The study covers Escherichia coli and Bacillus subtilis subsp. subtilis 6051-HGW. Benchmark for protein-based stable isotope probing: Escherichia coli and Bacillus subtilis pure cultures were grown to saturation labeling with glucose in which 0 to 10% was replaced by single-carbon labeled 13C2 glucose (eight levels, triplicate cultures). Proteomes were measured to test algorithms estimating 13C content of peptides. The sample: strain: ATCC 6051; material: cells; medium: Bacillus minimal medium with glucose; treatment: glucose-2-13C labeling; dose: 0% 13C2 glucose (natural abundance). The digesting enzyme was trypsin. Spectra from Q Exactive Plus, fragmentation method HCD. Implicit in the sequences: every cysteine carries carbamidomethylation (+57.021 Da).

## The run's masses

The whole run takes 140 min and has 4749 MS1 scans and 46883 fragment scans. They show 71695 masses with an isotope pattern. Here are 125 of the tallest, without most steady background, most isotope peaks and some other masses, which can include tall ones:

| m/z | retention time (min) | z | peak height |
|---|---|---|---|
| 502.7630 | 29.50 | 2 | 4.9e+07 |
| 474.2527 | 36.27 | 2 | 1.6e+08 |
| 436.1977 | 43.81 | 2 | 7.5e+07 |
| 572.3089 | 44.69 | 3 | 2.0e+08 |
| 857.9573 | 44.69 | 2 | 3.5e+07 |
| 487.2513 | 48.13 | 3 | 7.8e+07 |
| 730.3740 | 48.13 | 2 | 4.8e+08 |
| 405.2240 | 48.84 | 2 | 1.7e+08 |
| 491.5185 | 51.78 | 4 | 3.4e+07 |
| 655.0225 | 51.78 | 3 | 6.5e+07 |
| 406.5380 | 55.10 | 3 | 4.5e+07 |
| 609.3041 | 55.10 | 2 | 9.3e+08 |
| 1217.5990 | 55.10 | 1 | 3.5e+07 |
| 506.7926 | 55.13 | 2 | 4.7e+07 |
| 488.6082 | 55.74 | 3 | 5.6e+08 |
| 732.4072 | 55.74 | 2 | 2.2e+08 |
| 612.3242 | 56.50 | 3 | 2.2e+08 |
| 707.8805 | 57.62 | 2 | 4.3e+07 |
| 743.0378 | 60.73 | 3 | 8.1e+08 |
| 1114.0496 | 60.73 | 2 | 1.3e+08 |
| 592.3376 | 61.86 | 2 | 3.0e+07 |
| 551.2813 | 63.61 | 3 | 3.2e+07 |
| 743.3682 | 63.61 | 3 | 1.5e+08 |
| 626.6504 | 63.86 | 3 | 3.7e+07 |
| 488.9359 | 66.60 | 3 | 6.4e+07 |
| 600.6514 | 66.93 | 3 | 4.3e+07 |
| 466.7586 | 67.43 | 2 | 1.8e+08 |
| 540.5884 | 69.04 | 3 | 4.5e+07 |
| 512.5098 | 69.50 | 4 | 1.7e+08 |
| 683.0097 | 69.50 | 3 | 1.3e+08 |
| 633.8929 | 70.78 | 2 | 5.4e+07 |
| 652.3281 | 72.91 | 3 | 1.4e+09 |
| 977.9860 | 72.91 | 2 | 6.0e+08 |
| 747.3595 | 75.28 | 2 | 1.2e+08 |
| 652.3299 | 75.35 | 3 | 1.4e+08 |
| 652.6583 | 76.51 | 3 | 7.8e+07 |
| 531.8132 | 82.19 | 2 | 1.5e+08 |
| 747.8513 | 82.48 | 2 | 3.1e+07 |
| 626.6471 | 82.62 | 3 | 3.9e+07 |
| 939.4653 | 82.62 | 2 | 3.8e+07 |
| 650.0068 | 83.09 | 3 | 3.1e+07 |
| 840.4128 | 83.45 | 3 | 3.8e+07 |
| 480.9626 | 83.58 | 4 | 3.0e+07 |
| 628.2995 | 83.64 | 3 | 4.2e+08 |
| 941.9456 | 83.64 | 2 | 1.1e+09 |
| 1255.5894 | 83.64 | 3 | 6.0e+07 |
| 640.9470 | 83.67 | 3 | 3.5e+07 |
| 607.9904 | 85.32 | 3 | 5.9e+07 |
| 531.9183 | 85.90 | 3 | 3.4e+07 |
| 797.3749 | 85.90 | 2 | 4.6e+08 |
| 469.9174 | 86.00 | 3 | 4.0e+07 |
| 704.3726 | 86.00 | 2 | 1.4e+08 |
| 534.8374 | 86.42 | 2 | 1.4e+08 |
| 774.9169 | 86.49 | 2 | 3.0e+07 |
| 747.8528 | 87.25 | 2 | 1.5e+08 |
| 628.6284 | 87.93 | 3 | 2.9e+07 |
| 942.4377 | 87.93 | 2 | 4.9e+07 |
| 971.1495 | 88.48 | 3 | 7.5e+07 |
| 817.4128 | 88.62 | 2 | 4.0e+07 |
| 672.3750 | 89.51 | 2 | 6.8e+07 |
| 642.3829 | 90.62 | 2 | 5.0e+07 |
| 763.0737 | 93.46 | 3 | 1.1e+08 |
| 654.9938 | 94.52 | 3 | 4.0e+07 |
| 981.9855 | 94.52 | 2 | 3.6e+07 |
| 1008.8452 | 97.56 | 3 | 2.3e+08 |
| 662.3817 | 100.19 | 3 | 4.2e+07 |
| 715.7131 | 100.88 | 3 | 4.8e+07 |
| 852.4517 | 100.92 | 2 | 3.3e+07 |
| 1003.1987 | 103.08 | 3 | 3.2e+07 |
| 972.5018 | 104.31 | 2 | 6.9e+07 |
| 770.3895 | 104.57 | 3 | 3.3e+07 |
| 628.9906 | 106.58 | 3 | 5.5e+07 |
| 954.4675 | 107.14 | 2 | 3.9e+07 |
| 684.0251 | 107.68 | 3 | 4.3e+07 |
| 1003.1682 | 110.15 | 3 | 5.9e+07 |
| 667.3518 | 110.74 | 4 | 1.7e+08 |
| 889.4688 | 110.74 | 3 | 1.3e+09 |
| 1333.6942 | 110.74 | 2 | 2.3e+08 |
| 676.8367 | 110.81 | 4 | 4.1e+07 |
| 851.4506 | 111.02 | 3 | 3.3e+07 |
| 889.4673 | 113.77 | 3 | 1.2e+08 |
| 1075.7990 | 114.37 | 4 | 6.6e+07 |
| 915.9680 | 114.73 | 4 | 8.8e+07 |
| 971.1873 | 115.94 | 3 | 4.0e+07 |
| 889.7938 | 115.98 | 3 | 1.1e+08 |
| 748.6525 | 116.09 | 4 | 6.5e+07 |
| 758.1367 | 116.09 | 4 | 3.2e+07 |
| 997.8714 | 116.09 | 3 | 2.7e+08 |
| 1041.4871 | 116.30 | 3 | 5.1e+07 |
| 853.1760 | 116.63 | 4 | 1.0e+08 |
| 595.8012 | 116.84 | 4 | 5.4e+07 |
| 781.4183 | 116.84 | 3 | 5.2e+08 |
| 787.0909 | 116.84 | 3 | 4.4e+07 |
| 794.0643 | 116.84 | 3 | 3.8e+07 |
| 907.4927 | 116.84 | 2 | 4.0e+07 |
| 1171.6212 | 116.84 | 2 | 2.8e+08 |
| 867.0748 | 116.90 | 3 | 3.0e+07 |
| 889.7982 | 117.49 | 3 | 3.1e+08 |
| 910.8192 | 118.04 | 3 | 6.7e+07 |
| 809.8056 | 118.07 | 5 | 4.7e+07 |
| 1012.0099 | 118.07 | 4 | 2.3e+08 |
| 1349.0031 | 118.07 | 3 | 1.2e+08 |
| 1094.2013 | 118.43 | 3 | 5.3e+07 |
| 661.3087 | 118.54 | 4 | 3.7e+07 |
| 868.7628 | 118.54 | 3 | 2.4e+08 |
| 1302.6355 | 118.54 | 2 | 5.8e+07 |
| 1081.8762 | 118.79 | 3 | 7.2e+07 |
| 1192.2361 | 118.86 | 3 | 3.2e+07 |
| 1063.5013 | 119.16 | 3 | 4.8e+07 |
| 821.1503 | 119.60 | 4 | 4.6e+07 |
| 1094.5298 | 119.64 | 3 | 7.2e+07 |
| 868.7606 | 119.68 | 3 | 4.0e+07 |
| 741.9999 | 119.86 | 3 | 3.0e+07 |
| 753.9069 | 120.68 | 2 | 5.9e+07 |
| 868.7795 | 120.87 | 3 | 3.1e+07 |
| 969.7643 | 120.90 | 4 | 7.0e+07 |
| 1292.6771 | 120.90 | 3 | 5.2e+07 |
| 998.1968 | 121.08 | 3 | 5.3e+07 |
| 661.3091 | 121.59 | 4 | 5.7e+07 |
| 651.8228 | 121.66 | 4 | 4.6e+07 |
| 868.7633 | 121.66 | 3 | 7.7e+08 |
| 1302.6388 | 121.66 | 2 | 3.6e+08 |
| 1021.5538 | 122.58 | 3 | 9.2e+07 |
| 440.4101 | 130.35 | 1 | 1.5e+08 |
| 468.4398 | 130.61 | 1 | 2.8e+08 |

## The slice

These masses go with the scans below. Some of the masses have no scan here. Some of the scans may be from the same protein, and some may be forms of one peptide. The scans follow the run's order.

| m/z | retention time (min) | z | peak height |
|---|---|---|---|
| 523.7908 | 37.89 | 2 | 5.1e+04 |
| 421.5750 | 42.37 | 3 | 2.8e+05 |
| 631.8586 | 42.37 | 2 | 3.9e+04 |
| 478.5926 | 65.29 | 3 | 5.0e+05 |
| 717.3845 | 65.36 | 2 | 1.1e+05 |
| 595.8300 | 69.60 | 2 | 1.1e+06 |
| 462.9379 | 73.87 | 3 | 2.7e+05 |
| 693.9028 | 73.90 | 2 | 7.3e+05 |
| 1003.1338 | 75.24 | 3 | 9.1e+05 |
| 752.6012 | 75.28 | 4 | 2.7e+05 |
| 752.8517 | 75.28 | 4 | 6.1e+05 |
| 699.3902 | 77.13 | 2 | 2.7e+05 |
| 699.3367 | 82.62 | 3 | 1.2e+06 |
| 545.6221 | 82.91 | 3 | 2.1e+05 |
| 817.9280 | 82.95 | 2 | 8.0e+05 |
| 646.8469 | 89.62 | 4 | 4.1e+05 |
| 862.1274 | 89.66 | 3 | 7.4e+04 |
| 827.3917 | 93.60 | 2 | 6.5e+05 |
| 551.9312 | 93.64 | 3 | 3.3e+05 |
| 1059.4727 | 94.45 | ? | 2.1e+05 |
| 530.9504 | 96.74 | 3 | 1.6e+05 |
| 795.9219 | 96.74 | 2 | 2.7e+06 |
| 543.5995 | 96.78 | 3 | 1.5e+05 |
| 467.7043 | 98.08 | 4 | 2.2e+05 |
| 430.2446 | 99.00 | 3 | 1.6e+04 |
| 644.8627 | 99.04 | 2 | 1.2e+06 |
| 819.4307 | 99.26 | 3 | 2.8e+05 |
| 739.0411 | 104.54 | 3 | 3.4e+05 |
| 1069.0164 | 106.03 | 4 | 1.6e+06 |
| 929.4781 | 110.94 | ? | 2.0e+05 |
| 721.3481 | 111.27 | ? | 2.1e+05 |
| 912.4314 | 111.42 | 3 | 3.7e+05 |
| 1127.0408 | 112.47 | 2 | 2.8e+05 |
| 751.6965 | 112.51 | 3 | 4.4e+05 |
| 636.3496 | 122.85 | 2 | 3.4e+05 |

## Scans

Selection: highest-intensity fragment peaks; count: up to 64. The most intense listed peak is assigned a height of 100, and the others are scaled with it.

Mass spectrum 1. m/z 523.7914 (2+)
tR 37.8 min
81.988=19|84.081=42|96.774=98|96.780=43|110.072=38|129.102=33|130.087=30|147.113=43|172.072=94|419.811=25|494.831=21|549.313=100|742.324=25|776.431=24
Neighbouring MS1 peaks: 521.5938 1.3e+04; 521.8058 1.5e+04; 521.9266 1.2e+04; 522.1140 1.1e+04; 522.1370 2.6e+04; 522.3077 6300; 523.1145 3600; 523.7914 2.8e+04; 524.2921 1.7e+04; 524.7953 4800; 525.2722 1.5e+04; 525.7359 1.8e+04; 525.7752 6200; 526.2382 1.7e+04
Candidate peptides:
1) GNVNIPAHPK (90%)
Matched peaks: 84.081 [imm. K-17]; 110.072 [imm. H]; 129.102 [y1-18]; 130.087 [y1-17]; 147.113 [y1]; 172.072 [b2]; 549.313 [y5]; 776.431 [y7]

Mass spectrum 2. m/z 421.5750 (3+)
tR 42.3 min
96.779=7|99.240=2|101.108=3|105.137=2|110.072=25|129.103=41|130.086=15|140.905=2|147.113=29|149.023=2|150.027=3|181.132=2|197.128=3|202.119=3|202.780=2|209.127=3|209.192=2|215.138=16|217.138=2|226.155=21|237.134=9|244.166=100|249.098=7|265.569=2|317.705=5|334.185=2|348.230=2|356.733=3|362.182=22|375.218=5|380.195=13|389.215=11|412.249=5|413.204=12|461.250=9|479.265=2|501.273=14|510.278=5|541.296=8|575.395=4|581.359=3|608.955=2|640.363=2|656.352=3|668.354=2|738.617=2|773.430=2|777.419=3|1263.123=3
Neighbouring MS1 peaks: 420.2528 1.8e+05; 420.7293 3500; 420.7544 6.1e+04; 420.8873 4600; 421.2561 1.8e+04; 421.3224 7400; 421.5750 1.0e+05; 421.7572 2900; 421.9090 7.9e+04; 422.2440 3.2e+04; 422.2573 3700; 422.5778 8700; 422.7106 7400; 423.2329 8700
Candidate peptides:
1) ELHVKPSIDPK (99%)
Matched peaks: 101.108 [imm. K]; 110.072 [imm. H]; 129.103 [y1-18]; 130.086 [y1-17]; 147.113 [y1]; 215.138 [a2]; 226.155 [y2-18]; 237.134 [internal HV]; 244.166 [y2]; 362.182 [b3-18]; 380.195 [b3]; 413.204 [internal PSID]; 461.250 [b4-18]; 479.265 [b4]; 501.273 [b9-18^2+]; 510.278 [b9^2+]; 541.296 [y5-18]; 656.352 [y6]; 773.430 [b7-18]

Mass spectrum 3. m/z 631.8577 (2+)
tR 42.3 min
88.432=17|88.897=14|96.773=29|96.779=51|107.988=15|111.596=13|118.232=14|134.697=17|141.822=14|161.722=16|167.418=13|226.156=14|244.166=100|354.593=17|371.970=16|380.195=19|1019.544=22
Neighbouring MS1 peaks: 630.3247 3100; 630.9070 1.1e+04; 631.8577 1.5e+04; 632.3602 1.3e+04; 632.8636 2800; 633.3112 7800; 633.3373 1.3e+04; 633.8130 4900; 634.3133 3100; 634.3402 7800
Candidate peptides:
1) ELHVKPSIDPK (60%)
Matched peaks: 226.156 [y2-18]; 244.166 [y2]; 380.195 [b3]; 1019.544 [b9]

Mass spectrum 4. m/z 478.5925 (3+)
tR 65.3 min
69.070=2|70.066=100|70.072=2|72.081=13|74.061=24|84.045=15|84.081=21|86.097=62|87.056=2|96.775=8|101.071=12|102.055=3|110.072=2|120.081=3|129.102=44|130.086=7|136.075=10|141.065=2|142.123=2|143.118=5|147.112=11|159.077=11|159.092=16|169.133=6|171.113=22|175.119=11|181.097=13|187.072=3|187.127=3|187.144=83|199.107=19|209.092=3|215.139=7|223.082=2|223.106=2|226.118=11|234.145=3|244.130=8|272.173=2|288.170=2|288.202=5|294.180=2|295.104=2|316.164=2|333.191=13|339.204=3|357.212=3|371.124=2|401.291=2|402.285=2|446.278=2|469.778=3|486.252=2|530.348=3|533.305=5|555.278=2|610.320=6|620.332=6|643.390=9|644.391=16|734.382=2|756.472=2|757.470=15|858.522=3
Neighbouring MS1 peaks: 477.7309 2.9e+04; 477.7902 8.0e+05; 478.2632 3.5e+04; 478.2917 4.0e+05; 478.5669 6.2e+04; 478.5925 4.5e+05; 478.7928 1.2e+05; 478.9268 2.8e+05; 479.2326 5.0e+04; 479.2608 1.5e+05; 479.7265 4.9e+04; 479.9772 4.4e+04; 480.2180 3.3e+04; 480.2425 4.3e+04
Candidate peptides:
1) TLDKLENSSIWK (99%)
Matched peaks: 74.061 [y1^2+]; 84.045 [imm. E-18]; 84.081 [imm. K-17]; 86.097 [imm. L/I]; 87.056 [imm. N]; 102.055 [imm. E]; 129.102 [y1-18]; 130.086 [y1-17]; 147.112 [y1]; 159.092 [imm. W]; 187.144 [a2]; 215.139 [b2]; 316.164 [y2-17]; 333.191 [y2]; 357.212 [internal LDK]; 446.278 [y3]; 486.252 [internal DKLE]; 533.305 [y4]; 610.320 [y10^2+]; 620.332 [y5]; 734.382 [y6]

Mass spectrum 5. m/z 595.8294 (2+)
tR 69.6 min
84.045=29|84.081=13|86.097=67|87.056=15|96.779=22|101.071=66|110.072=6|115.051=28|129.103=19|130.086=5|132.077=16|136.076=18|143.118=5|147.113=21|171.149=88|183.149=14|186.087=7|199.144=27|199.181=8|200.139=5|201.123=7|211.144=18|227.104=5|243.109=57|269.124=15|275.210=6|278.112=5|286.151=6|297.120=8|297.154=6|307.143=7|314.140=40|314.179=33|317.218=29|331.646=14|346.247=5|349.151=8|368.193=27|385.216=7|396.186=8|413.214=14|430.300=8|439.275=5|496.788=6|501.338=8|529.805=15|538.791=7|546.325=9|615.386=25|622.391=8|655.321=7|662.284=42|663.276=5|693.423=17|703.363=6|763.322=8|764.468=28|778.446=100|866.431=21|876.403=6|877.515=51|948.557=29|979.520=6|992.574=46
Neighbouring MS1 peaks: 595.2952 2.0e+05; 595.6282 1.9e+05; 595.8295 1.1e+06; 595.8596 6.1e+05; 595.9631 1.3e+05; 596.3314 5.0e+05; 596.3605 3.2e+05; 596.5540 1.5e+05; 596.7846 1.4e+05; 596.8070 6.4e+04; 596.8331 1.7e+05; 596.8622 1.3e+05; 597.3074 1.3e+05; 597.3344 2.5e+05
Candidate peptides:
1) GGQAVYNALGLK (99%)
Matched peaks: 84.045 [imm. Q-17]; 84.081 [imm. K-17]; 86.097 [imm. L/I]; 87.056 [a2]; 101.071 [imm. Q]; 115.051 [b2]; 129.103 [y1-18]; 130.086 [y1-17]; 136.076 [imm. Y]; 147.113 [y1]; 186.087 [internal GQ]; 243.109 [b3]; 278.112 [internal YN]; 286.151 [a4]; 297.120 [b4-17]; 314.140 [b4]; 317.218 [y3]; 349.151 [internal YNA]; 385.216 [a5]; 396.186 [b5-17]; 413.214 [b5]; 430.300 [y4]; 501.338 [y5]; 615.386 [y6]; 778.446 [y7]; 877.515 [y8]; 948.557 [y9]
Probably mixed in: VVDLAAYIAKK, charge 2, m/z 595.86; its peaks: 199.144 [b2]; 275.210 [y2]; 346.247 [y3]; 622.391 [y5]; 764.468 [y7]; 992.574 [y9]

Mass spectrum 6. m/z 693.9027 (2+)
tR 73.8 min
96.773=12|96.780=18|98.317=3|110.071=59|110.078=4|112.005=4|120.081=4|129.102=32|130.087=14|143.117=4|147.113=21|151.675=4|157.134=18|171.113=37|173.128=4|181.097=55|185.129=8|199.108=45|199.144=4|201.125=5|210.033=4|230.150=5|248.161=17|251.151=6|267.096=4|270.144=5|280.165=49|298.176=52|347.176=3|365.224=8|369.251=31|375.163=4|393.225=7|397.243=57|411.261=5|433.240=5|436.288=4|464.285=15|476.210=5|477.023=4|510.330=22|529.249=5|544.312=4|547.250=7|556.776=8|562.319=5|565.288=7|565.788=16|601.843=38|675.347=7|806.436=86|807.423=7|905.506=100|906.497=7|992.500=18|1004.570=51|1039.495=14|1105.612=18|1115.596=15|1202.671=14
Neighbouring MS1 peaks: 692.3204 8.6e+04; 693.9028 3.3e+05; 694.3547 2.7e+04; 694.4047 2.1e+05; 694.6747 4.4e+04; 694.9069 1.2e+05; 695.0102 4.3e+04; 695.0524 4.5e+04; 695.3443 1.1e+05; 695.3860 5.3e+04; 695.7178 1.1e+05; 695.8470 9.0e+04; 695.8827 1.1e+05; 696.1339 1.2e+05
Candidate peptides:
1) IAPTVVIPYNTAK (98%)
Matched peaks: 129.102 [y1-18]; 130.087 [y1-17]; 147.113 [y1]; 157.134 [a2]; 185.129 [b2]; 201.125 [y2-17]; 270.144 [internal APT]; 280.165 [internal PTV-18]; 298.176 [internal PTV]; 347.176 [y6^2+]; 365.224 [b4-18]; 375.163 [internal PYN]; 397.243 [internal PTVV]; 433.240 [y4]; 464.285 [b5-18]; 476.210 [internal PYNT]; 510.330 [internal PTVVI]; 544.312 [y10-18^2+]; 547.250 [internal PYNTA]; 601.843 [y11^2+]; 675.347 [y6-18]; 806.436 [y7]; 905.506 [y8]; 1004.570 [y9]; 1105.612 [y10]; 1202.671 [y11]

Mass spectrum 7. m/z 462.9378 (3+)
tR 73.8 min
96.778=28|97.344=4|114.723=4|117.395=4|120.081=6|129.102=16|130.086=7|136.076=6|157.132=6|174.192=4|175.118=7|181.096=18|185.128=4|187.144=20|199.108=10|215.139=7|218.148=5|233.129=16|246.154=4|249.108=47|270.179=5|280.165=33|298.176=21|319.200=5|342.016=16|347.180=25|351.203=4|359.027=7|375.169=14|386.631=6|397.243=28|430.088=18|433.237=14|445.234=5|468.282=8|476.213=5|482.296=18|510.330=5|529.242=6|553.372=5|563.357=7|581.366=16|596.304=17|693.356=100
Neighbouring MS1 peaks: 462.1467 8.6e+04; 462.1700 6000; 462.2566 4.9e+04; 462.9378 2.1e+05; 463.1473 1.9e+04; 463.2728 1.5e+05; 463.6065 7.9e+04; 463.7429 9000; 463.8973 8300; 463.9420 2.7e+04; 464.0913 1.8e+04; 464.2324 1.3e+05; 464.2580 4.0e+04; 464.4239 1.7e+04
The same neutral mass as scan 6, in a different charge state and at about the same time. Shared peaks include that scan's b2, y4 and y6^2+.
Candidate peptides:
1) IAPTVVIPYNTAK (99%)
Matched peaks: 129.102 [y1-18]; 130.086 [y1-17]; 136.076 [imm. Y]; 157.132 [a2]; 185.128 [b2]; 218.148 [y2]; 280.165 [internal PTV-18]; 298.176 [internal PTV]; 319.200 [y3]; 347.180 [y6^2+]; 397.243 [internal PTVV]; 433.237 [y4]; 476.213 [internal PYNT]; 482.296 [b5]; 510.330 [internal PTVVI]; 553.372 [a6]; 563.357 [b6-18]; 581.366 [b6]; 596.304 [y5]; 693.356 [y6]

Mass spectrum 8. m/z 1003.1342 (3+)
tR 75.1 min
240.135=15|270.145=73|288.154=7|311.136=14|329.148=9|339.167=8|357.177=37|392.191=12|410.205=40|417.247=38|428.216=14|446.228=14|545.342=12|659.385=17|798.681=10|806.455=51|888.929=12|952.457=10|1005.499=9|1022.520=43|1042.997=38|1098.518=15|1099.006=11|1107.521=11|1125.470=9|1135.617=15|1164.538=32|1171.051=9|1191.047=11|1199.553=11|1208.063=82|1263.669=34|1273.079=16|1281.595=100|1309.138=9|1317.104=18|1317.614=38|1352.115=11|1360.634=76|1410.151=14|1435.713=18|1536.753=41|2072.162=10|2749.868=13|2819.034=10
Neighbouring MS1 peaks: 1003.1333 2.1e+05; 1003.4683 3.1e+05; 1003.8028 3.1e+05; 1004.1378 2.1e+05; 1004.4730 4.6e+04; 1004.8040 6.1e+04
Candidate peptides:
1) STVSAFSDQYQQETGDQLTDFNKGNVK (99%)
Matched peaks: 270.145 [b3-18]; 288.154 [b3]; 357.177 [b4-18]; 417.247 [y4]; 428.216 [b5-18]; 446.228 [b5]; 545.342 [y5]; 659.385 [y6]; 806.455 [y7]; 888.929 [y16-17^2+]; 952.457 [y17-18^2+]; 1005.499 [y9-17]; 1022.520 [y9]; 1042.997 [y18^2+]; 1098.518 [y19-17^2+]; 1135.617 [y10]; 1164.538 [y20^2+]; 1199.553 [y21-17^2+]; 1208.063 [y21^2+]; 1263.669 [y11]; 1273.079 [y22-17^2+]; 1281.595 [y22^2+]; 1317.104 [y23^2+]; 1317.614 [y23^2+ iso1]; 1352.115 [y24-17^2+]; 1360.634 [y24^2+]; 1410.151 [y25^2+]; 1435.713 [y13]; 1536.753 [y14]

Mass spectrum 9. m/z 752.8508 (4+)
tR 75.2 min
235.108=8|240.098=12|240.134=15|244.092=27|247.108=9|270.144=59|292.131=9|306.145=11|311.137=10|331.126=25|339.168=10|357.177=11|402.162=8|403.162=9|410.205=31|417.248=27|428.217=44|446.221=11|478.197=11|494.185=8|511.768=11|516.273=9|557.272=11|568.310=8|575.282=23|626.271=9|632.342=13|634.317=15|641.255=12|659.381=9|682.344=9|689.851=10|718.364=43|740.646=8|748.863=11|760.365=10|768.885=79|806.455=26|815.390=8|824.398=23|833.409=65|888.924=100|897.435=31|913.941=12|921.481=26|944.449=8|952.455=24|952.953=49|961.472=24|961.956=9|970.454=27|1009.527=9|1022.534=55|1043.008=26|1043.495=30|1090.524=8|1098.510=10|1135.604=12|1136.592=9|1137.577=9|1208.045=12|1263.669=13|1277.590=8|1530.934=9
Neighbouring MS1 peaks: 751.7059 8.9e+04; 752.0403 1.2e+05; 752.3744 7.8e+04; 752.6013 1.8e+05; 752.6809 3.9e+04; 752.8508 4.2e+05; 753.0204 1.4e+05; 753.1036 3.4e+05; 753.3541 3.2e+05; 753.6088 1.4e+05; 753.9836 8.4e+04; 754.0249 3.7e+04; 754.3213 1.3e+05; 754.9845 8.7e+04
Candidate peptides:
1) STVSAFSDQYQQETGDQLTDFNKGNVK picked at isotope +1 (60%)
2) STVSAFSDQYQ[Deamidated]QETGDQLTDFNKGNVK (20%)
3) STVSAFSDQ[Deamidated]YQQETGDQLTDFNKGNVK (15%)
Matched peaks for the first candidate: 235.108 [internal FS]; 244.092 [internal DQ]; 270.144 [b3-18]; 292.131 [internal QY]; 306.145 [internal SAF]; 331.126 [internal SDQ]; 357.177 [b4-18]; 402.162 [internal TGDQ]; 417.248 [y4]; 428.217 [b5-18]; 446.221 [b5]; 478.197 [internal FSDQ]; 494.185 [internal SDQY]; 511.768 [y9^2+]; 568.310 [y10^2+]; 575.282 [b6-18]; 632.342 [y11^2+]; 659.381 [y6]; 689.851 [y12^2+]; 718.364 [y13^2+]; 760.365 [y14-17^2+]; 768.885 [y14^2+]; 806.455 [y7]; 824.398 [y15-18^2+]; 833.409 [y15^2+]; 888.924 [y16-17^2+]; 897.435 [y16^2+]; 921.481 [y8]; 952.455 [y17-18^2+]; 952.953 [y17-17^2+]; 961.472 [y17^2+]; 1022.534 [y9]; 1043.008 [y18^2+]; 1098.510 [y19-17^2+]; 1135.604 [y10]; 1208.045 [y21^2+]; 1263.669 [y11]

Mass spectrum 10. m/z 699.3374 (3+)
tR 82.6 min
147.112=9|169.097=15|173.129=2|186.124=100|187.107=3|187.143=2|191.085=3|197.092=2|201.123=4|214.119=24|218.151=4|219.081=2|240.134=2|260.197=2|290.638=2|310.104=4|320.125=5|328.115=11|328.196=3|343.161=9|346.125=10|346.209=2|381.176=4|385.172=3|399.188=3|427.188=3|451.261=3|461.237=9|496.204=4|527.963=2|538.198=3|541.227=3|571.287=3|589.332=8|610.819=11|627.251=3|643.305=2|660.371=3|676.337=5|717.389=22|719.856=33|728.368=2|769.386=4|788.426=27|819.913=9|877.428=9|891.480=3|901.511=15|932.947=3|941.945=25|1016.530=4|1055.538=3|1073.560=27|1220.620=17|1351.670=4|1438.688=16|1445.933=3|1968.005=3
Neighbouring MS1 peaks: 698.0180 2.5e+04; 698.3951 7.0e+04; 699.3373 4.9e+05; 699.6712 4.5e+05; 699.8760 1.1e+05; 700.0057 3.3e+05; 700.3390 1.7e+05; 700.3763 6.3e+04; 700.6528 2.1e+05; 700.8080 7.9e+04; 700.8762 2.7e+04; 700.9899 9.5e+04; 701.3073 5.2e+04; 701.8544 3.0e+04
Candidate peptides:
1) NVEDTVSMFGDIAGAKDQAK (99%)
Matched peaks: 147.112 [y1]; 169.097 [internal VS-18]; 186.124 [a2]; 187.107 [internal VS]; 191.085 [internal SM-28]; 197.092 [b2-17]; 201.123 [y2-17]; 214.119 [b2]; 218.151 [y2]; 219.081 [internal SM]; 320.125 [internal FGD]; 328.115 [internal EDT-18]; 328.196 [y3-18]; 343.161 [b3]; 346.125 [internal EDT]; 346.209 [y3]; 451.261 [y9^2+]; 461.237 [y4]; 541.227 [b5-18]; 589.332 [y5]; 610.819 [y12^2+]; 660.371 [y6]; 676.337 [y13^2+]; 717.389 [y7]; 719.856 [y14^2+]; 769.386 [y15^2+]; 788.426 [y8]; 819.913 [y16^2+]; 877.428 [y17^2+]; 901.511 [y9]; 932.947 [y18-18^2+]; 941.945 [y18^2+]; 1016.530 [y10]; 1055.538 [y11-18]; 1073.560 [y11]; 1220.620 [y12]; 1351.670 [y13]; 1438.688 [y14]

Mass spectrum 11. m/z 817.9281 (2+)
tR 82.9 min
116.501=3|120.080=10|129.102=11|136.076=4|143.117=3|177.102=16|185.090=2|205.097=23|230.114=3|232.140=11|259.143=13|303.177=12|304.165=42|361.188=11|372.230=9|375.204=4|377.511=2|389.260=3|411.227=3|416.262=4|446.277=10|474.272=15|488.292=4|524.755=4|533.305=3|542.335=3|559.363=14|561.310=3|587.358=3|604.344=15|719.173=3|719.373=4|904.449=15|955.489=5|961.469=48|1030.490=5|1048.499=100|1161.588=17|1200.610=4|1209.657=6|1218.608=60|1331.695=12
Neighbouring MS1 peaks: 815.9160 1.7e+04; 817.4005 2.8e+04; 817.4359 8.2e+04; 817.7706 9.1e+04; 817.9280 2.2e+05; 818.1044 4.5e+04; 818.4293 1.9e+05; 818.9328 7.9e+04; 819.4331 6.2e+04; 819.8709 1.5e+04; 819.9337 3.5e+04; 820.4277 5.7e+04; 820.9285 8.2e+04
Candidate peptides:
1) GFVLGISGGQDSTLAGR (99%)
Matched peaks: 120.080 [imm. F]; 177.102 [a2]; 205.097 [b2]; 232.140 [y2]; 303.177 [y3]; 304.165 [b3]; 416.262 [y4]; 446.277 [a5]; 474.272 [b5]; 524.755 [y11^2+]; 559.363 [a6]; 587.358 [b6]; 604.344 [y6]; 719.373 [y7]; 904.449 [y9]; 961.469 [y10]; 1030.490 [y11-18]; 1048.499 [y11]; 1161.588 [y12]; 1200.610 [y13-18]; 1218.608 [y13]; 1331.695 [y14]

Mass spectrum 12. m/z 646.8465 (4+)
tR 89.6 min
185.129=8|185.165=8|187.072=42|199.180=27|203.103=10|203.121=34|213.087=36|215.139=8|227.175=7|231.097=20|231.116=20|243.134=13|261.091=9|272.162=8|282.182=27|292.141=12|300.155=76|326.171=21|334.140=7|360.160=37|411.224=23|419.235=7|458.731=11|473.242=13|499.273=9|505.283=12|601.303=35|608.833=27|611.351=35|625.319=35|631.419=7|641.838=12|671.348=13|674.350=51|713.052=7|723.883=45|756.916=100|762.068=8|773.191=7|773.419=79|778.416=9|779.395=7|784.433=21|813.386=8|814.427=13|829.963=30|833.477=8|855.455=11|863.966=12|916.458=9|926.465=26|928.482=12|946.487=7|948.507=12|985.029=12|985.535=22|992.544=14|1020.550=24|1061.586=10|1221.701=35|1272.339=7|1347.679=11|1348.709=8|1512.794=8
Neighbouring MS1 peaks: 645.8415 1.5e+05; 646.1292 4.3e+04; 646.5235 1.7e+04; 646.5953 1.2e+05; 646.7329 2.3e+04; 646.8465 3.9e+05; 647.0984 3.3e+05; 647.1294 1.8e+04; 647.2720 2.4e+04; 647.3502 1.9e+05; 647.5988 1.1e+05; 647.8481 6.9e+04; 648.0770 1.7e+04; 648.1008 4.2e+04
Candidate peptides:
1) VMELQPDLIVVMNEENVDKLKK (99%)
Matched peaks: 203.121 [a2]; 231.116 [b2]; 282.182 [y7^3+]; 326.171 [internal PDL]; 360.160 [b3]; 473.242 [b4]; 601.303 [b5]; 608.833 [y10^2+]; 631.419 [y5]; 674.350 [y11^2+]; 723.883 [y12^2+]; 773.419 [y13^2+]; 813.386 [b7]; 829.963 [y14^2+]; 926.465 [b8]; 992.544 [y17^2+]; 1347.679 [y11]

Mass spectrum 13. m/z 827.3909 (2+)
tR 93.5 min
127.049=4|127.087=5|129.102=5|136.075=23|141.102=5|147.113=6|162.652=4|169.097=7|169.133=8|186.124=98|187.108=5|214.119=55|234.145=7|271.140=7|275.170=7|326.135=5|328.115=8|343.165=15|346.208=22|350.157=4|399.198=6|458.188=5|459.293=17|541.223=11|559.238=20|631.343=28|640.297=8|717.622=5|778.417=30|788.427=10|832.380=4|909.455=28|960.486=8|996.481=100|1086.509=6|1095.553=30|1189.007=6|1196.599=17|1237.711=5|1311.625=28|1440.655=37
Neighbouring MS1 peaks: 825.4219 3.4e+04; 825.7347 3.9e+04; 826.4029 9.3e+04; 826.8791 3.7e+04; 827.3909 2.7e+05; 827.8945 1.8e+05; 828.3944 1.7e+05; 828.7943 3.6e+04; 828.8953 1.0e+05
Compared with scan 10, this peptide measures about 442.22 Da lighter. Shared peaks include scan 10's b2, b3 and y1. Moved by the same mass: that scan's y7 to 275.170 (y3 here), y8 to 346.208 (y4 here), y9 to 459.293 (y5 here), y11 to 631.343 (y7 here), y13 to 909.455 (y9 here).
Candidate peptides:
1) NVEDTVSMFGDIAGAK (99%)
Matched peaks: 129.102 [y1-18]; 147.113 [y1]; 169.097 [internal VS-18]; 186.124 [a2]; 187.108 [internal VS]; 214.119 [b2]; 275.170 [y3]; 326.135 [b3-17]; 343.165 [b3]; 346.208 [y4]; 458.188 [b4]; 459.293 [y5]; 541.223 [b5-18]; 559.238 [b5]; 631.343 [y7]; 640.297 [b6-18]; 778.417 [y8]; 909.455 [y9]; 996.481 [y10]; 1095.553 [y11]; 1196.599 [y12]; 1311.625 [y13]; 1440.655 [y14]

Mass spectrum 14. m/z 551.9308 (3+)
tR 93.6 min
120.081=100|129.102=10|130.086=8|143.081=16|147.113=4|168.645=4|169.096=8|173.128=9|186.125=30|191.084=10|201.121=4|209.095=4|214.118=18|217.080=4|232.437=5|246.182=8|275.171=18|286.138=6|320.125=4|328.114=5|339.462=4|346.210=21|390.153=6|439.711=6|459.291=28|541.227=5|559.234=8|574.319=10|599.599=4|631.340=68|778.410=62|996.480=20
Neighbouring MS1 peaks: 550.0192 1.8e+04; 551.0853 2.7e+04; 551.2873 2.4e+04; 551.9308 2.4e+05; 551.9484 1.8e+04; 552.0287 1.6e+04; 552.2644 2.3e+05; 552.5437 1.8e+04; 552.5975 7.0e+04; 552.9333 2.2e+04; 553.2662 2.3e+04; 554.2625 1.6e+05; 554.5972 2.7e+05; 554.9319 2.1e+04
Same neutral mass as scan 13, in a different charge state and at about the same time. Shared peaks include that scan's b5, y1, y3, y4, y5, y7, y8 and y10.
Candidate peptides:
1) NVEDTVSMFGDIAGAK (99%)
Matched peaks: 120.081 [imm. F]; 129.102 [y1-18]; 130.086 [y1-17]; 147.113 [y1]; 186.125 [a2]; 201.121 [y2-17]; 214.118 [b2]; 217.080 [internal DT]; 275.171 [y3]; 286.138 [internal GDI]; 320.125 [internal FGD]; 346.210 [y4]; 459.291 [y5]; 541.227 [b5-18]; 559.234 [b5]; 574.319 [y6]; 631.340 [y7]; 778.410 [y8]; 996.480 [y10]

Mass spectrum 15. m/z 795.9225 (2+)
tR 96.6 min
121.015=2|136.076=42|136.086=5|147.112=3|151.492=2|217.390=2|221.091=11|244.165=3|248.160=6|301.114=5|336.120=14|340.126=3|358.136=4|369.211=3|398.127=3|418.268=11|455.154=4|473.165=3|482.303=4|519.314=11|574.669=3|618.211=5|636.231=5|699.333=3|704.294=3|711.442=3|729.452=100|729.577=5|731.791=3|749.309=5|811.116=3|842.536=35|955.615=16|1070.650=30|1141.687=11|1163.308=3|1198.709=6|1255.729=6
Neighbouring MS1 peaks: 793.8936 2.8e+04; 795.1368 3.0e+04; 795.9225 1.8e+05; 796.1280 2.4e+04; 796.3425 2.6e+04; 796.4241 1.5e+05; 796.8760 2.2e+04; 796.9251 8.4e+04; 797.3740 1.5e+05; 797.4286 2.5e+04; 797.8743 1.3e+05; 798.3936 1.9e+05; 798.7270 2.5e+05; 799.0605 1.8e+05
Candidate peptides:
1) YGDGGADLLPLTGLTK (99%)
Matched peaks: 136.076 [imm. Y]; 147.112 [y1]; 221.091 [b2]; 248.160 [y2]; 301.114 [internal DGGA]; 336.120 [b3]; 369.211 [internal PLTG]; 418.268 [y4]; 519.314 [y5]; 618.211 [b7-18]; 636.231 [b7]; 711.442 [y7-18]; 729.452 [y7]; 749.309 [b8]; 842.536 [y8]; 955.615 [y9]; 1070.650 [y10]; 1141.687 [y11]; 1198.709 [y12]; 1255.729 [y13]

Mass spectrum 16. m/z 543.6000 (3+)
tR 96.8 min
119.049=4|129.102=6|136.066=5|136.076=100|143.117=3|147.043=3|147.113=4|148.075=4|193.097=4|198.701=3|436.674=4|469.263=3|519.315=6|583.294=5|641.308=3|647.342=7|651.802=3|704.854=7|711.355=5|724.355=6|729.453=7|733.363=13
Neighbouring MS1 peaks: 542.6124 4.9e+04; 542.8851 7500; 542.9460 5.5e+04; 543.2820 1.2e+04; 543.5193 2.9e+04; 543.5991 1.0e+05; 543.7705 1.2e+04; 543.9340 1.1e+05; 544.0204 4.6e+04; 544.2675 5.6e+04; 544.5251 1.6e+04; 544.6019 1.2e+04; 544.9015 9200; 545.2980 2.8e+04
Candidate peptides:
1) YGDGGADLLPLTGLTK plus a calcium ion in place of two protons (+37.947 Da), site not determined (40%)
Matched peaks: 129.102 [y1-18]; 136.076 [imm. Y]; 147.113 [y1]; 193.097 [a2]; 519.315 [y5]; 647.342 [y13^2+]; 704.854 [y14^2+]; 724.355 [y15-18^2+]; 729.453 [y7]; 733.363 [y15^2+]

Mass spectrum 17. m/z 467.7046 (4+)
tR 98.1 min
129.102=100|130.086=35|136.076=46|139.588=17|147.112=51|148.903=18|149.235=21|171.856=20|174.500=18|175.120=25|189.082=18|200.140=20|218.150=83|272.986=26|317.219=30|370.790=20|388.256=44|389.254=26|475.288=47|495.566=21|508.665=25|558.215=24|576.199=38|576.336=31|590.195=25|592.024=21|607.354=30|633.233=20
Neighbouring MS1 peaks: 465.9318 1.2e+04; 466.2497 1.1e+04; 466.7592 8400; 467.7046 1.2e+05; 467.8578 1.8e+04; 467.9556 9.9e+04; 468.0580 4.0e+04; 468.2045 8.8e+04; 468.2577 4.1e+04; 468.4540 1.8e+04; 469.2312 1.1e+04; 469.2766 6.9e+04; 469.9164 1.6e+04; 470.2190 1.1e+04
Candidate peptides: unidentified

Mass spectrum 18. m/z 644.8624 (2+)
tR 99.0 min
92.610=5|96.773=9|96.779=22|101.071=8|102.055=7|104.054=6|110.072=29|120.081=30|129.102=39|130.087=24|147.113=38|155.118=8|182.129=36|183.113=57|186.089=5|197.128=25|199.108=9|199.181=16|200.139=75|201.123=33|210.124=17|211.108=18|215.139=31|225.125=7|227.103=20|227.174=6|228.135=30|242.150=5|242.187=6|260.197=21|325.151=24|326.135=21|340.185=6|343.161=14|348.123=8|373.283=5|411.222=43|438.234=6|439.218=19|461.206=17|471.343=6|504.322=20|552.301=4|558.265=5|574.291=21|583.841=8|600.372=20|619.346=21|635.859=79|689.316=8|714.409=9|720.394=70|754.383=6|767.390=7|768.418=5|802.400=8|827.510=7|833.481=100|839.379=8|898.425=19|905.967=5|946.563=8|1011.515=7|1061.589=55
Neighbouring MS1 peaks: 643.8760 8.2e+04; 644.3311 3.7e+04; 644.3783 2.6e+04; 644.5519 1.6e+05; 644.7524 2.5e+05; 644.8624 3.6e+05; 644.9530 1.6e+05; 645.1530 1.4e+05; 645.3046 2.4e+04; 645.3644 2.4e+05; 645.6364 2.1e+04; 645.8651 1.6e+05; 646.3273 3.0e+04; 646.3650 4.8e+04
Candidate peptides:
1) QVDIITDMLIK (99%)
Matched peaks: 101.071 [a1]; 104.054 [imm. M]; 129.102 [y1-18]; 130.087 [y1-17]; 147.113 [y1]; 197.128 [internal IT-18]; 199.181 [internal II-28]; 200.139 [a2]; 210.124 [b2-18]; 211.108 [b2-17]; 215.139 [internal IT]; 227.174 [internal II]; 228.135 [b2]; 242.187 [y2-18]; 260.197 [y2]; 325.151 [b3-18]; 326.135 [b3-17]; 343.161 [b3]; 348.123 [internal TDM]; 373.283 [y3]; 438.234 [b4-18]; 439.218 [b4-17]; 461.206 [internal ITDM]; 504.322 [y4]; 552.301 [b5-17]; 619.346 [y5]; 635.859 [parent-18^2+]; 720.394 [y6]; 767.390 [b7-18]; 833.481 [y7]; 898.425 [b8-18]; 946.563 [y8]; 1011.515 [b9-18]; 1061.589 [y9]

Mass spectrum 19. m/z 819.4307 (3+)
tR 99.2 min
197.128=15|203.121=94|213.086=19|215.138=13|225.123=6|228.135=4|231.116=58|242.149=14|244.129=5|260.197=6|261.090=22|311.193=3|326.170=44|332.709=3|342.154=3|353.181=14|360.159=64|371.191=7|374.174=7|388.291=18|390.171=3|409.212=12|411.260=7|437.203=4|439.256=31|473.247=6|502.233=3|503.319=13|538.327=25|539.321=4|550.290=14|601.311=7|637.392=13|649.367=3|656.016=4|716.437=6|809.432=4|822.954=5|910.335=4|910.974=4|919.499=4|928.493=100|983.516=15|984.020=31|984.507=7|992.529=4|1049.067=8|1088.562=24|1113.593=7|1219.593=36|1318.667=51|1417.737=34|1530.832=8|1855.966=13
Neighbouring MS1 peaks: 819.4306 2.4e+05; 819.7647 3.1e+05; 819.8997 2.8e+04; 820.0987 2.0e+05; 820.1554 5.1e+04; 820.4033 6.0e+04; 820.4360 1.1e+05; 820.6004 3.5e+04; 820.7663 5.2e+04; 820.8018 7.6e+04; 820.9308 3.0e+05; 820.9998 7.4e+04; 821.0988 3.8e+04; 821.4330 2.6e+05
Compared with scan 12, the neutral mass is about 128.09 Da lighter. Shared peaks include scan 12's b2, b3, b4 and b5. Shifted by that mass, divided by the ion's charge: that scan's y5 to 503.319 (y4 here), y11 to 1219.593 (y10 here), y17^2+ to 928.493 (y16^2+ here).
Candidate peptides:
1) VMELQPDLIVVMNEENVDKLK (99%)
Matched peaks: 203.121 [a2]; 213.086 [internal PD]; 231.116 [b2]; 242.149 [internal LQ]; 244.129 [internal DK]; 260.197 [y2]; 261.090 [internal ME]; 326.170 [internal PDL]; 342.154 [b3-18]; 353.181 [internal ELQ-18]; 360.159 [b3]; 371.191 [internal ELQ]; 374.174 [internal MEL]; 388.291 [y3]; 439.256 [internal PDLI]; 473.247 [b4]; 502.233 [internal MELQ]; 503.319 [y4]; 538.327 [internal PDLIV]; 601.311 [b5]; 637.392 [internal PDLIVV]; 716.437 [y6]; 919.499 [y16-18^2+]; 928.493 [y16^2+]; 983.516 [y17-18^2+]; 984.020 [y17-17^2+]; 992.529 [y17^2+]; 1049.067 [y18^2+]; 1088.562 [y9]; 1113.593 [y19^2+]; 1219.593 [y10]; 1318.667 [y11]; 1417.737 [y12]; 1530.832 [y13]; 1855.966 [y16]

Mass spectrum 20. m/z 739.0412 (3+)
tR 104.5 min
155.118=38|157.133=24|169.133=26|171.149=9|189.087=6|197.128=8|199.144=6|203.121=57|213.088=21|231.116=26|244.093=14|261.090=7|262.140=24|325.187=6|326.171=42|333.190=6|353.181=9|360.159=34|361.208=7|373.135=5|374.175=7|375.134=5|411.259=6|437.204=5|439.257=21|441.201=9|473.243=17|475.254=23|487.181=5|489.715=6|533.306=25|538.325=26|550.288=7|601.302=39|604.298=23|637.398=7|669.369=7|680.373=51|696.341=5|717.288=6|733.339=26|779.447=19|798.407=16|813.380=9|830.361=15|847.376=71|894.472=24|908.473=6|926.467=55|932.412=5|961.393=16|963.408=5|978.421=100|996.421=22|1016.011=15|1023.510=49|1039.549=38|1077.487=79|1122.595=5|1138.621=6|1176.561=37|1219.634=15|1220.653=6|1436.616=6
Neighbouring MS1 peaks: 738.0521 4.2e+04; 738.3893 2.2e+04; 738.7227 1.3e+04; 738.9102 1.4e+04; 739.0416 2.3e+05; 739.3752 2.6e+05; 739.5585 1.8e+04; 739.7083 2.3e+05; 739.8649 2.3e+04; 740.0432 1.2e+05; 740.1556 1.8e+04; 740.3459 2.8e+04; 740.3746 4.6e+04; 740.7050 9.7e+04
Compared with scan 19, this peptide measures about 241.17 Da lighter. Recurring here: scan 19's b2, b3, b4 and b5. Moved by the same mass: that scan's y9 to 847.376 (y7 here), y10 to 978.421 (y8 here), y11 to 1077.487 (y9 here), y12 to 1176.561 (y10 here).
Candidate peptides:
1) VMELQPDLIVVMNEENVDK (99%)
Matched peaks: 171.149 [internal VV-28]; 199.144 [internal VV]; 203.121 [a2]; 213.088 [internal PD]; 231.116 [b2]; 244.093 [internal NE]; 261.090 [internal ME]; 262.140 [y2]; 326.171 [internal PDL]; 360.159 [b3]; 361.208 [y3]; 373.135 [internal NEE]; 374.175 [internal MEL]; 375.134 [internal MNE]; 439.257 [internal PDLI]; 473.243 [b4]; 475.254 [y4]; 487.181 [internal NEEN]; 489.715 [y8^2+]; 538.325 [internal PDLIV]; 601.302 [b5]; 604.298 [y5]; 637.398 [internal PDLIVV]; 733.339 [y6]; 813.380 [b7]; 830.361 [y7-17]; 847.376 [y7]; 926.467 [b8]; 961.393 [y8-17]; 978.421 [y8]; 1039.549 [b9]; 1077.487 [y9]; 1138.621 [b10]; 1176.561 [y10]; 1220.653 [b11-17]

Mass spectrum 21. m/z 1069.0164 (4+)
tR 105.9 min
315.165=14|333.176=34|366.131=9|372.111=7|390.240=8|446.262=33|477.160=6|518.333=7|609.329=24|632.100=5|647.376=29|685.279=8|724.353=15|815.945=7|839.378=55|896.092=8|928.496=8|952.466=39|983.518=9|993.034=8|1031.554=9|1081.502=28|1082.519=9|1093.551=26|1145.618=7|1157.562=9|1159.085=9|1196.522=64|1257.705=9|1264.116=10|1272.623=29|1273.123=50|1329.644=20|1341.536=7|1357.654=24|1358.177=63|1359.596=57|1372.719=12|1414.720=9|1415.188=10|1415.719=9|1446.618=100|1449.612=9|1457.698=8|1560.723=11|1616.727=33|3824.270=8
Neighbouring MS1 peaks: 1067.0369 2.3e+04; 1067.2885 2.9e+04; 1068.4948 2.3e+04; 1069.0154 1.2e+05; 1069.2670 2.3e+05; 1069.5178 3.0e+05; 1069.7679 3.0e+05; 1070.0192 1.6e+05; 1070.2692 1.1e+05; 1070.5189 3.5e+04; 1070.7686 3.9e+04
Candidate peptides:
1) LYLKEPTADLLDEKPQQSDETELGISYDEIDDYLEGK (99%)
Matched peaks: 315.165 [y3-18]; 333.176 [y3]; 366.131 [internal SYD]; 390.240 [b3]; 446.262 [y4]; 518.333 [b4]; 609.329 [y5]; 647.376 [b5]; 685.279 [internal PQQSDE]; 724.353 [y6]; 839.378 [y7]; 952.466 [y8]; 983.518 [b17-17^2+]; 1031.554 [b9]; 1081.502 [y9]; 1157.562 [b20^2+]; 1196.522 [y10]; 1257.705 [b11]; 1264.116 [b22-17^2+]; 1272.623 [b22^2+]; 1273.123 [b22^2+ iso1]; 1357.654 [b24^2+]; 1359.596 [y11]; 1372.719 [b12]; 1446.618 [y12]; 1616.727 [y14]

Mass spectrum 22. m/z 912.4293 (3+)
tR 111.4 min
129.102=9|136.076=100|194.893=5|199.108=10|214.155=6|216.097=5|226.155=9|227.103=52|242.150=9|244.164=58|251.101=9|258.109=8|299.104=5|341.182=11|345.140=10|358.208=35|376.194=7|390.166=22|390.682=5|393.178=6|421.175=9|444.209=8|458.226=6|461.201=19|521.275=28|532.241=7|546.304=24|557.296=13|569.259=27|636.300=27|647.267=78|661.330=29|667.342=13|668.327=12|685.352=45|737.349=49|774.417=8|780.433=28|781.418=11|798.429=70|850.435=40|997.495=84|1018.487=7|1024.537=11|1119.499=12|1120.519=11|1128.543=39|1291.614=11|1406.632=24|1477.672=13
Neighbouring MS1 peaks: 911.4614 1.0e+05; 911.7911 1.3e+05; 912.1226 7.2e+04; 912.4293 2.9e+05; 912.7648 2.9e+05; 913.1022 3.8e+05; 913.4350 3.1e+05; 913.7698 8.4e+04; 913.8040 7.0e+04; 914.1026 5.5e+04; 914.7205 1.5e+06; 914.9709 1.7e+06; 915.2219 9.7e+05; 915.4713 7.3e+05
Candidate peptides:
1) QLSQEVIPEYAADYMFITDYNPK (90%)
Matched peaks: 129.102 [y1-18]; 136.076 [imm. Y]; 199.108 [internal PE-28]; 214.155 [a2]; 216.097 [internal SQ]; 226.155 [y2-18]; 227.103 [internal PE]; 242.150 [b2]; 244.164 [y2]; 258.109 [internal QE]; 341.182 [y3-17]; 345.140 [internal SQE]; 358.208 [y3]; 390.166 [internal PEY]; 421.175 [internal YAAD]; 444.209 [internal SQEV]; 458.226 [internal LSQE]; 461.201 [internal PEYA]; 521.275 [y4]; 532.241 [internal PEYAA]; 569.259 [b5-17]; 636.300 [y5]; 647.267 [internal PEYAAD]; 667.342 [b6-18]; 668.327 [b6-17]; 685.352 [b6]; 737.349 [y6]; 780.433 [b7-18]; 781.418 [b7-17]; 798.429 [b7]; 850.435 [y7]; 997.495 [y8]; 1024.537 [b9]; 1128.543 [y9]; 1291.614 [y10]; 1406.632 [y11]; 1477.672 [y12]

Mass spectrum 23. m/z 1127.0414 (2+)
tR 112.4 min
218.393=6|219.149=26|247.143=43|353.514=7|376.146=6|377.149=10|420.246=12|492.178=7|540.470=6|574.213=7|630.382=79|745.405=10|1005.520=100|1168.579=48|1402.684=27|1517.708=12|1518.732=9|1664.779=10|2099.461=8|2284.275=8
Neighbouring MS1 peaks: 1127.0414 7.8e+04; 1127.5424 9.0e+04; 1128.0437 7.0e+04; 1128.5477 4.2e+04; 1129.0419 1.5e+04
Candidate peptides:
1) VFINDFDSFYPYDPISVSK (99%)
Matched peaks: 219.149 [a2]; 247.143 [b2]; 376.146 [internal PYD]; 420.246 [y4]; 630.382 [y6]; 745.405 [y7]; 1005.520 [y9]; 1168.579 [y10]; 1402.684 [y12]; 1517.708 [y13]; 1664.779 [y14]

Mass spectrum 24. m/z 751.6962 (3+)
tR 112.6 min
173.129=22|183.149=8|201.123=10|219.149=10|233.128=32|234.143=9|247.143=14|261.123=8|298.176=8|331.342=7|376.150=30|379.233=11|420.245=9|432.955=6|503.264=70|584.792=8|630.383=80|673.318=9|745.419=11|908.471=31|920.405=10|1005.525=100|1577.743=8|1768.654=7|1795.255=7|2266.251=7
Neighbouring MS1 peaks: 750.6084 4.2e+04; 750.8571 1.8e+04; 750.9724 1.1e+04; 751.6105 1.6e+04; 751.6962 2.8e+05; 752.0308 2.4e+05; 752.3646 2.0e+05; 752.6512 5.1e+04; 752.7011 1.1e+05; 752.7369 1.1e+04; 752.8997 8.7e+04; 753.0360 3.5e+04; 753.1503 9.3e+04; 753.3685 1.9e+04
The same neutral mass as scan 23, in a different charge state and at about the same time. Shared peaks include that scan's b2, y4, y6, y7 and y9.
Candidate peptides:
1) VFINDFDSFYPYDPISVSK (90%)
Matched peaks: 173.129 [internal IS-28]; 201.123 [internal IS]; 219.149 [a2]; 233.128 [internal YP-28]; 234.143 [y2]; 247.143 [b2]; 261.123 [internal YP]; 298.176 [internal PIS]; 376.150 [internal PYD]; 420.245 [y4]; 503.264 [y9^2+]; 584.792 [y10^2+]; 630.383 [y6]; 673.318 [internal PYDPIS]; 745.419 [y7]; 908.471 [y8]; 920.405 [b8-18]; 1005.525 [y9]

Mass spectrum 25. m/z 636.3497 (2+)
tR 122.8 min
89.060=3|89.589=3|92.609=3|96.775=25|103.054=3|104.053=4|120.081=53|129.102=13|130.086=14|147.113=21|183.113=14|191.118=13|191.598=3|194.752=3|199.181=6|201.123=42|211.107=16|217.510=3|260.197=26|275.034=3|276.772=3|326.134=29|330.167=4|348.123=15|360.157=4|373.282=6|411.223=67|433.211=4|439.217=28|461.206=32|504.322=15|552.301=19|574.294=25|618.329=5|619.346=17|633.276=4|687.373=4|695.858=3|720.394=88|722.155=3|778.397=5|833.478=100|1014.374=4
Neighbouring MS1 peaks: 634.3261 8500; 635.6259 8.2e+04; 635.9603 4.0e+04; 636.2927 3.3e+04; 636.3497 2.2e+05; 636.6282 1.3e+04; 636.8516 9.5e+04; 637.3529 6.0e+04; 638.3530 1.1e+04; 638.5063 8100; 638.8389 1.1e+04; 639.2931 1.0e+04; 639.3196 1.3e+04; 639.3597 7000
Relative to scan 18, the neutral mass is about 17.03 Da lighter. Recurring here: scan 18's y1, y2, y3, y4, y5, y6 and y7. Moved by the same mass: that scan's b2 to 211.107, b3 to 326.134.
Candidate peptides:
1) [Gln->pyro-Glu]-QVDIITDMLIK (99%)
Matched peaks: 104.053 [imm. M]; 129.102 [y1-18]; 130.086 [y1-17]; 147.113 [y1]; 183.113 [a2]; 211.107 [b2]; 260.197 [y2]; 326.134 [b3]; 330.167 [internal ITD]; 348.123 [internal TDM]; 360.157 [internal DML]; 373.282 [y3]; 411.223 [a4]; 439.217 [b4]; 461.206 [internal ITDM]; 504.322 [y4]; 552.301 [b5]; 619.346 [y5]; 720.394 [y6]; 833.478 [y7]

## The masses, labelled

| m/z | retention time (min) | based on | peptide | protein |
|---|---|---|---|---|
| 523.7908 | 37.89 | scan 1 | GNVNIPAHPK | yxeB |
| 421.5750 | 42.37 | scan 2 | ELHVKPSIDPK | nadE |
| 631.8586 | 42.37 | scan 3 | ELHVKPSIDPK (uncertain) | nadE, if the peptide is right |
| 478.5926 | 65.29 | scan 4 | TLDKLENSSIWK | yxeB |
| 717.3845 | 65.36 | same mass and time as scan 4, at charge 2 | TLDKLENSSIWK | yxeB |
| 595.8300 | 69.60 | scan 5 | GGQAVYNALGLK | yxeB |
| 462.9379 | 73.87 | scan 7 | IAPTVVIPYNTAK | yxeB |
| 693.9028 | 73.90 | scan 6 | IAPTVVIPYNTAK | yxeB |
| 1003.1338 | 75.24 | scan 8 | STVSAFSDQYQQETGDQLTDFNKGNVK | nadE |
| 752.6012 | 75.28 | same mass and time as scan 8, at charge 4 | STVSAFSDQYQQETGDQLTDFNKGNVK | nadE |
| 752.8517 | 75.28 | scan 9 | STVSAFSDQYQQETGDQLTDFNKGNVK picked at isotope +1 (uncertain) | nadE |
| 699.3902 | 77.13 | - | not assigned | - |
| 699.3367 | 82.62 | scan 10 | NVEDTVSMFGDIAGAKDQAK | yxeB |
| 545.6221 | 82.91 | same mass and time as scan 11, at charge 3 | GFVLGISGGQDSTLAGR | nadE |
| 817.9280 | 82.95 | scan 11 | GFVLGISGGQDSTLAGR | nadE |
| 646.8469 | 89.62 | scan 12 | VMELQPDLIVVMNEENVDKLKK | yxeB |
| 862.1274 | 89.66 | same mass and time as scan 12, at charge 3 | VMELQPDLIVVMNEENVDKLKK | yxeB |
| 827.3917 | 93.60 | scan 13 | NVEDTVSMFGDIAGAK | yxeB |
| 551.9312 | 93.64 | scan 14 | NVEDTVSMFGDIAGAK | yxeB |
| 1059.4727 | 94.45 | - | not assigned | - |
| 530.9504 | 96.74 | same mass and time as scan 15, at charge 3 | YGDGGADLLPLTGLTK | nadE |
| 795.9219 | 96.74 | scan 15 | YGDGGADLLPLTGLTK | nadE |
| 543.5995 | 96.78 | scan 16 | YGDGGADLLPLTGLTK, carrying a calcium ion in place of two protons (+37.947 Da) at an undetermined site (only a guess) | nadE, if the peptide is right |
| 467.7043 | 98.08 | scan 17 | not assigned | - |
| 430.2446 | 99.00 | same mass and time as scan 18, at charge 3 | QVDIITDMLIK | yxeB |
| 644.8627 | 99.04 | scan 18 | QVDIITDMLIK | yxeB |
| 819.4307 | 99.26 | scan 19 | VMELQPDLIVVMNEENVDKLK | yxeB |
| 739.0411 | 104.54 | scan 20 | VMELQPDLIVVMNEENVDK | yxeB |
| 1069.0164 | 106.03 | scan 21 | LYLKEPTADLLDEKPQQSDETELGISYDEIDDYLEGK | nadE |
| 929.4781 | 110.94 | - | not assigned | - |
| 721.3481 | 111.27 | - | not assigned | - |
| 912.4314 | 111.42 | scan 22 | QLSQEVIPEYAADYMFITDYNPK | yxeB |
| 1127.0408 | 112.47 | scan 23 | VFINDFDSFYPYDPISVSK | yxeB |
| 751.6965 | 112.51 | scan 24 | VFINDFDSFYPYDPISVSK | yxeB |
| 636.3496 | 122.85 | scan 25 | [Gln->pyro-Glu]-QVDIITDMLIK | yxeB |

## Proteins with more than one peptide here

- Scans 1, 4, 5, 6, 7, 10, 12, 13, 14, 18, 19, 20, 22, 23, 24 and 25: 12 peptides of Iron(3+)-hydroxamate-binding protein YxeB (yxeB, P54941). These scans cover residues 48-57, 107-161, 209-220, 237-259, 264-275 and 285-314 of its 321 residues.
- Scans 2, 8, 9, 11, 15 and 21: 5 peptides of NH(3)-dependent NAD(+) synthetase (nadE, P08164). These scans cover residues 10-20, 41-57, 110-136, 172-187 and 203-239 of its 272 residues. Scans 3 and 16 may belong here too.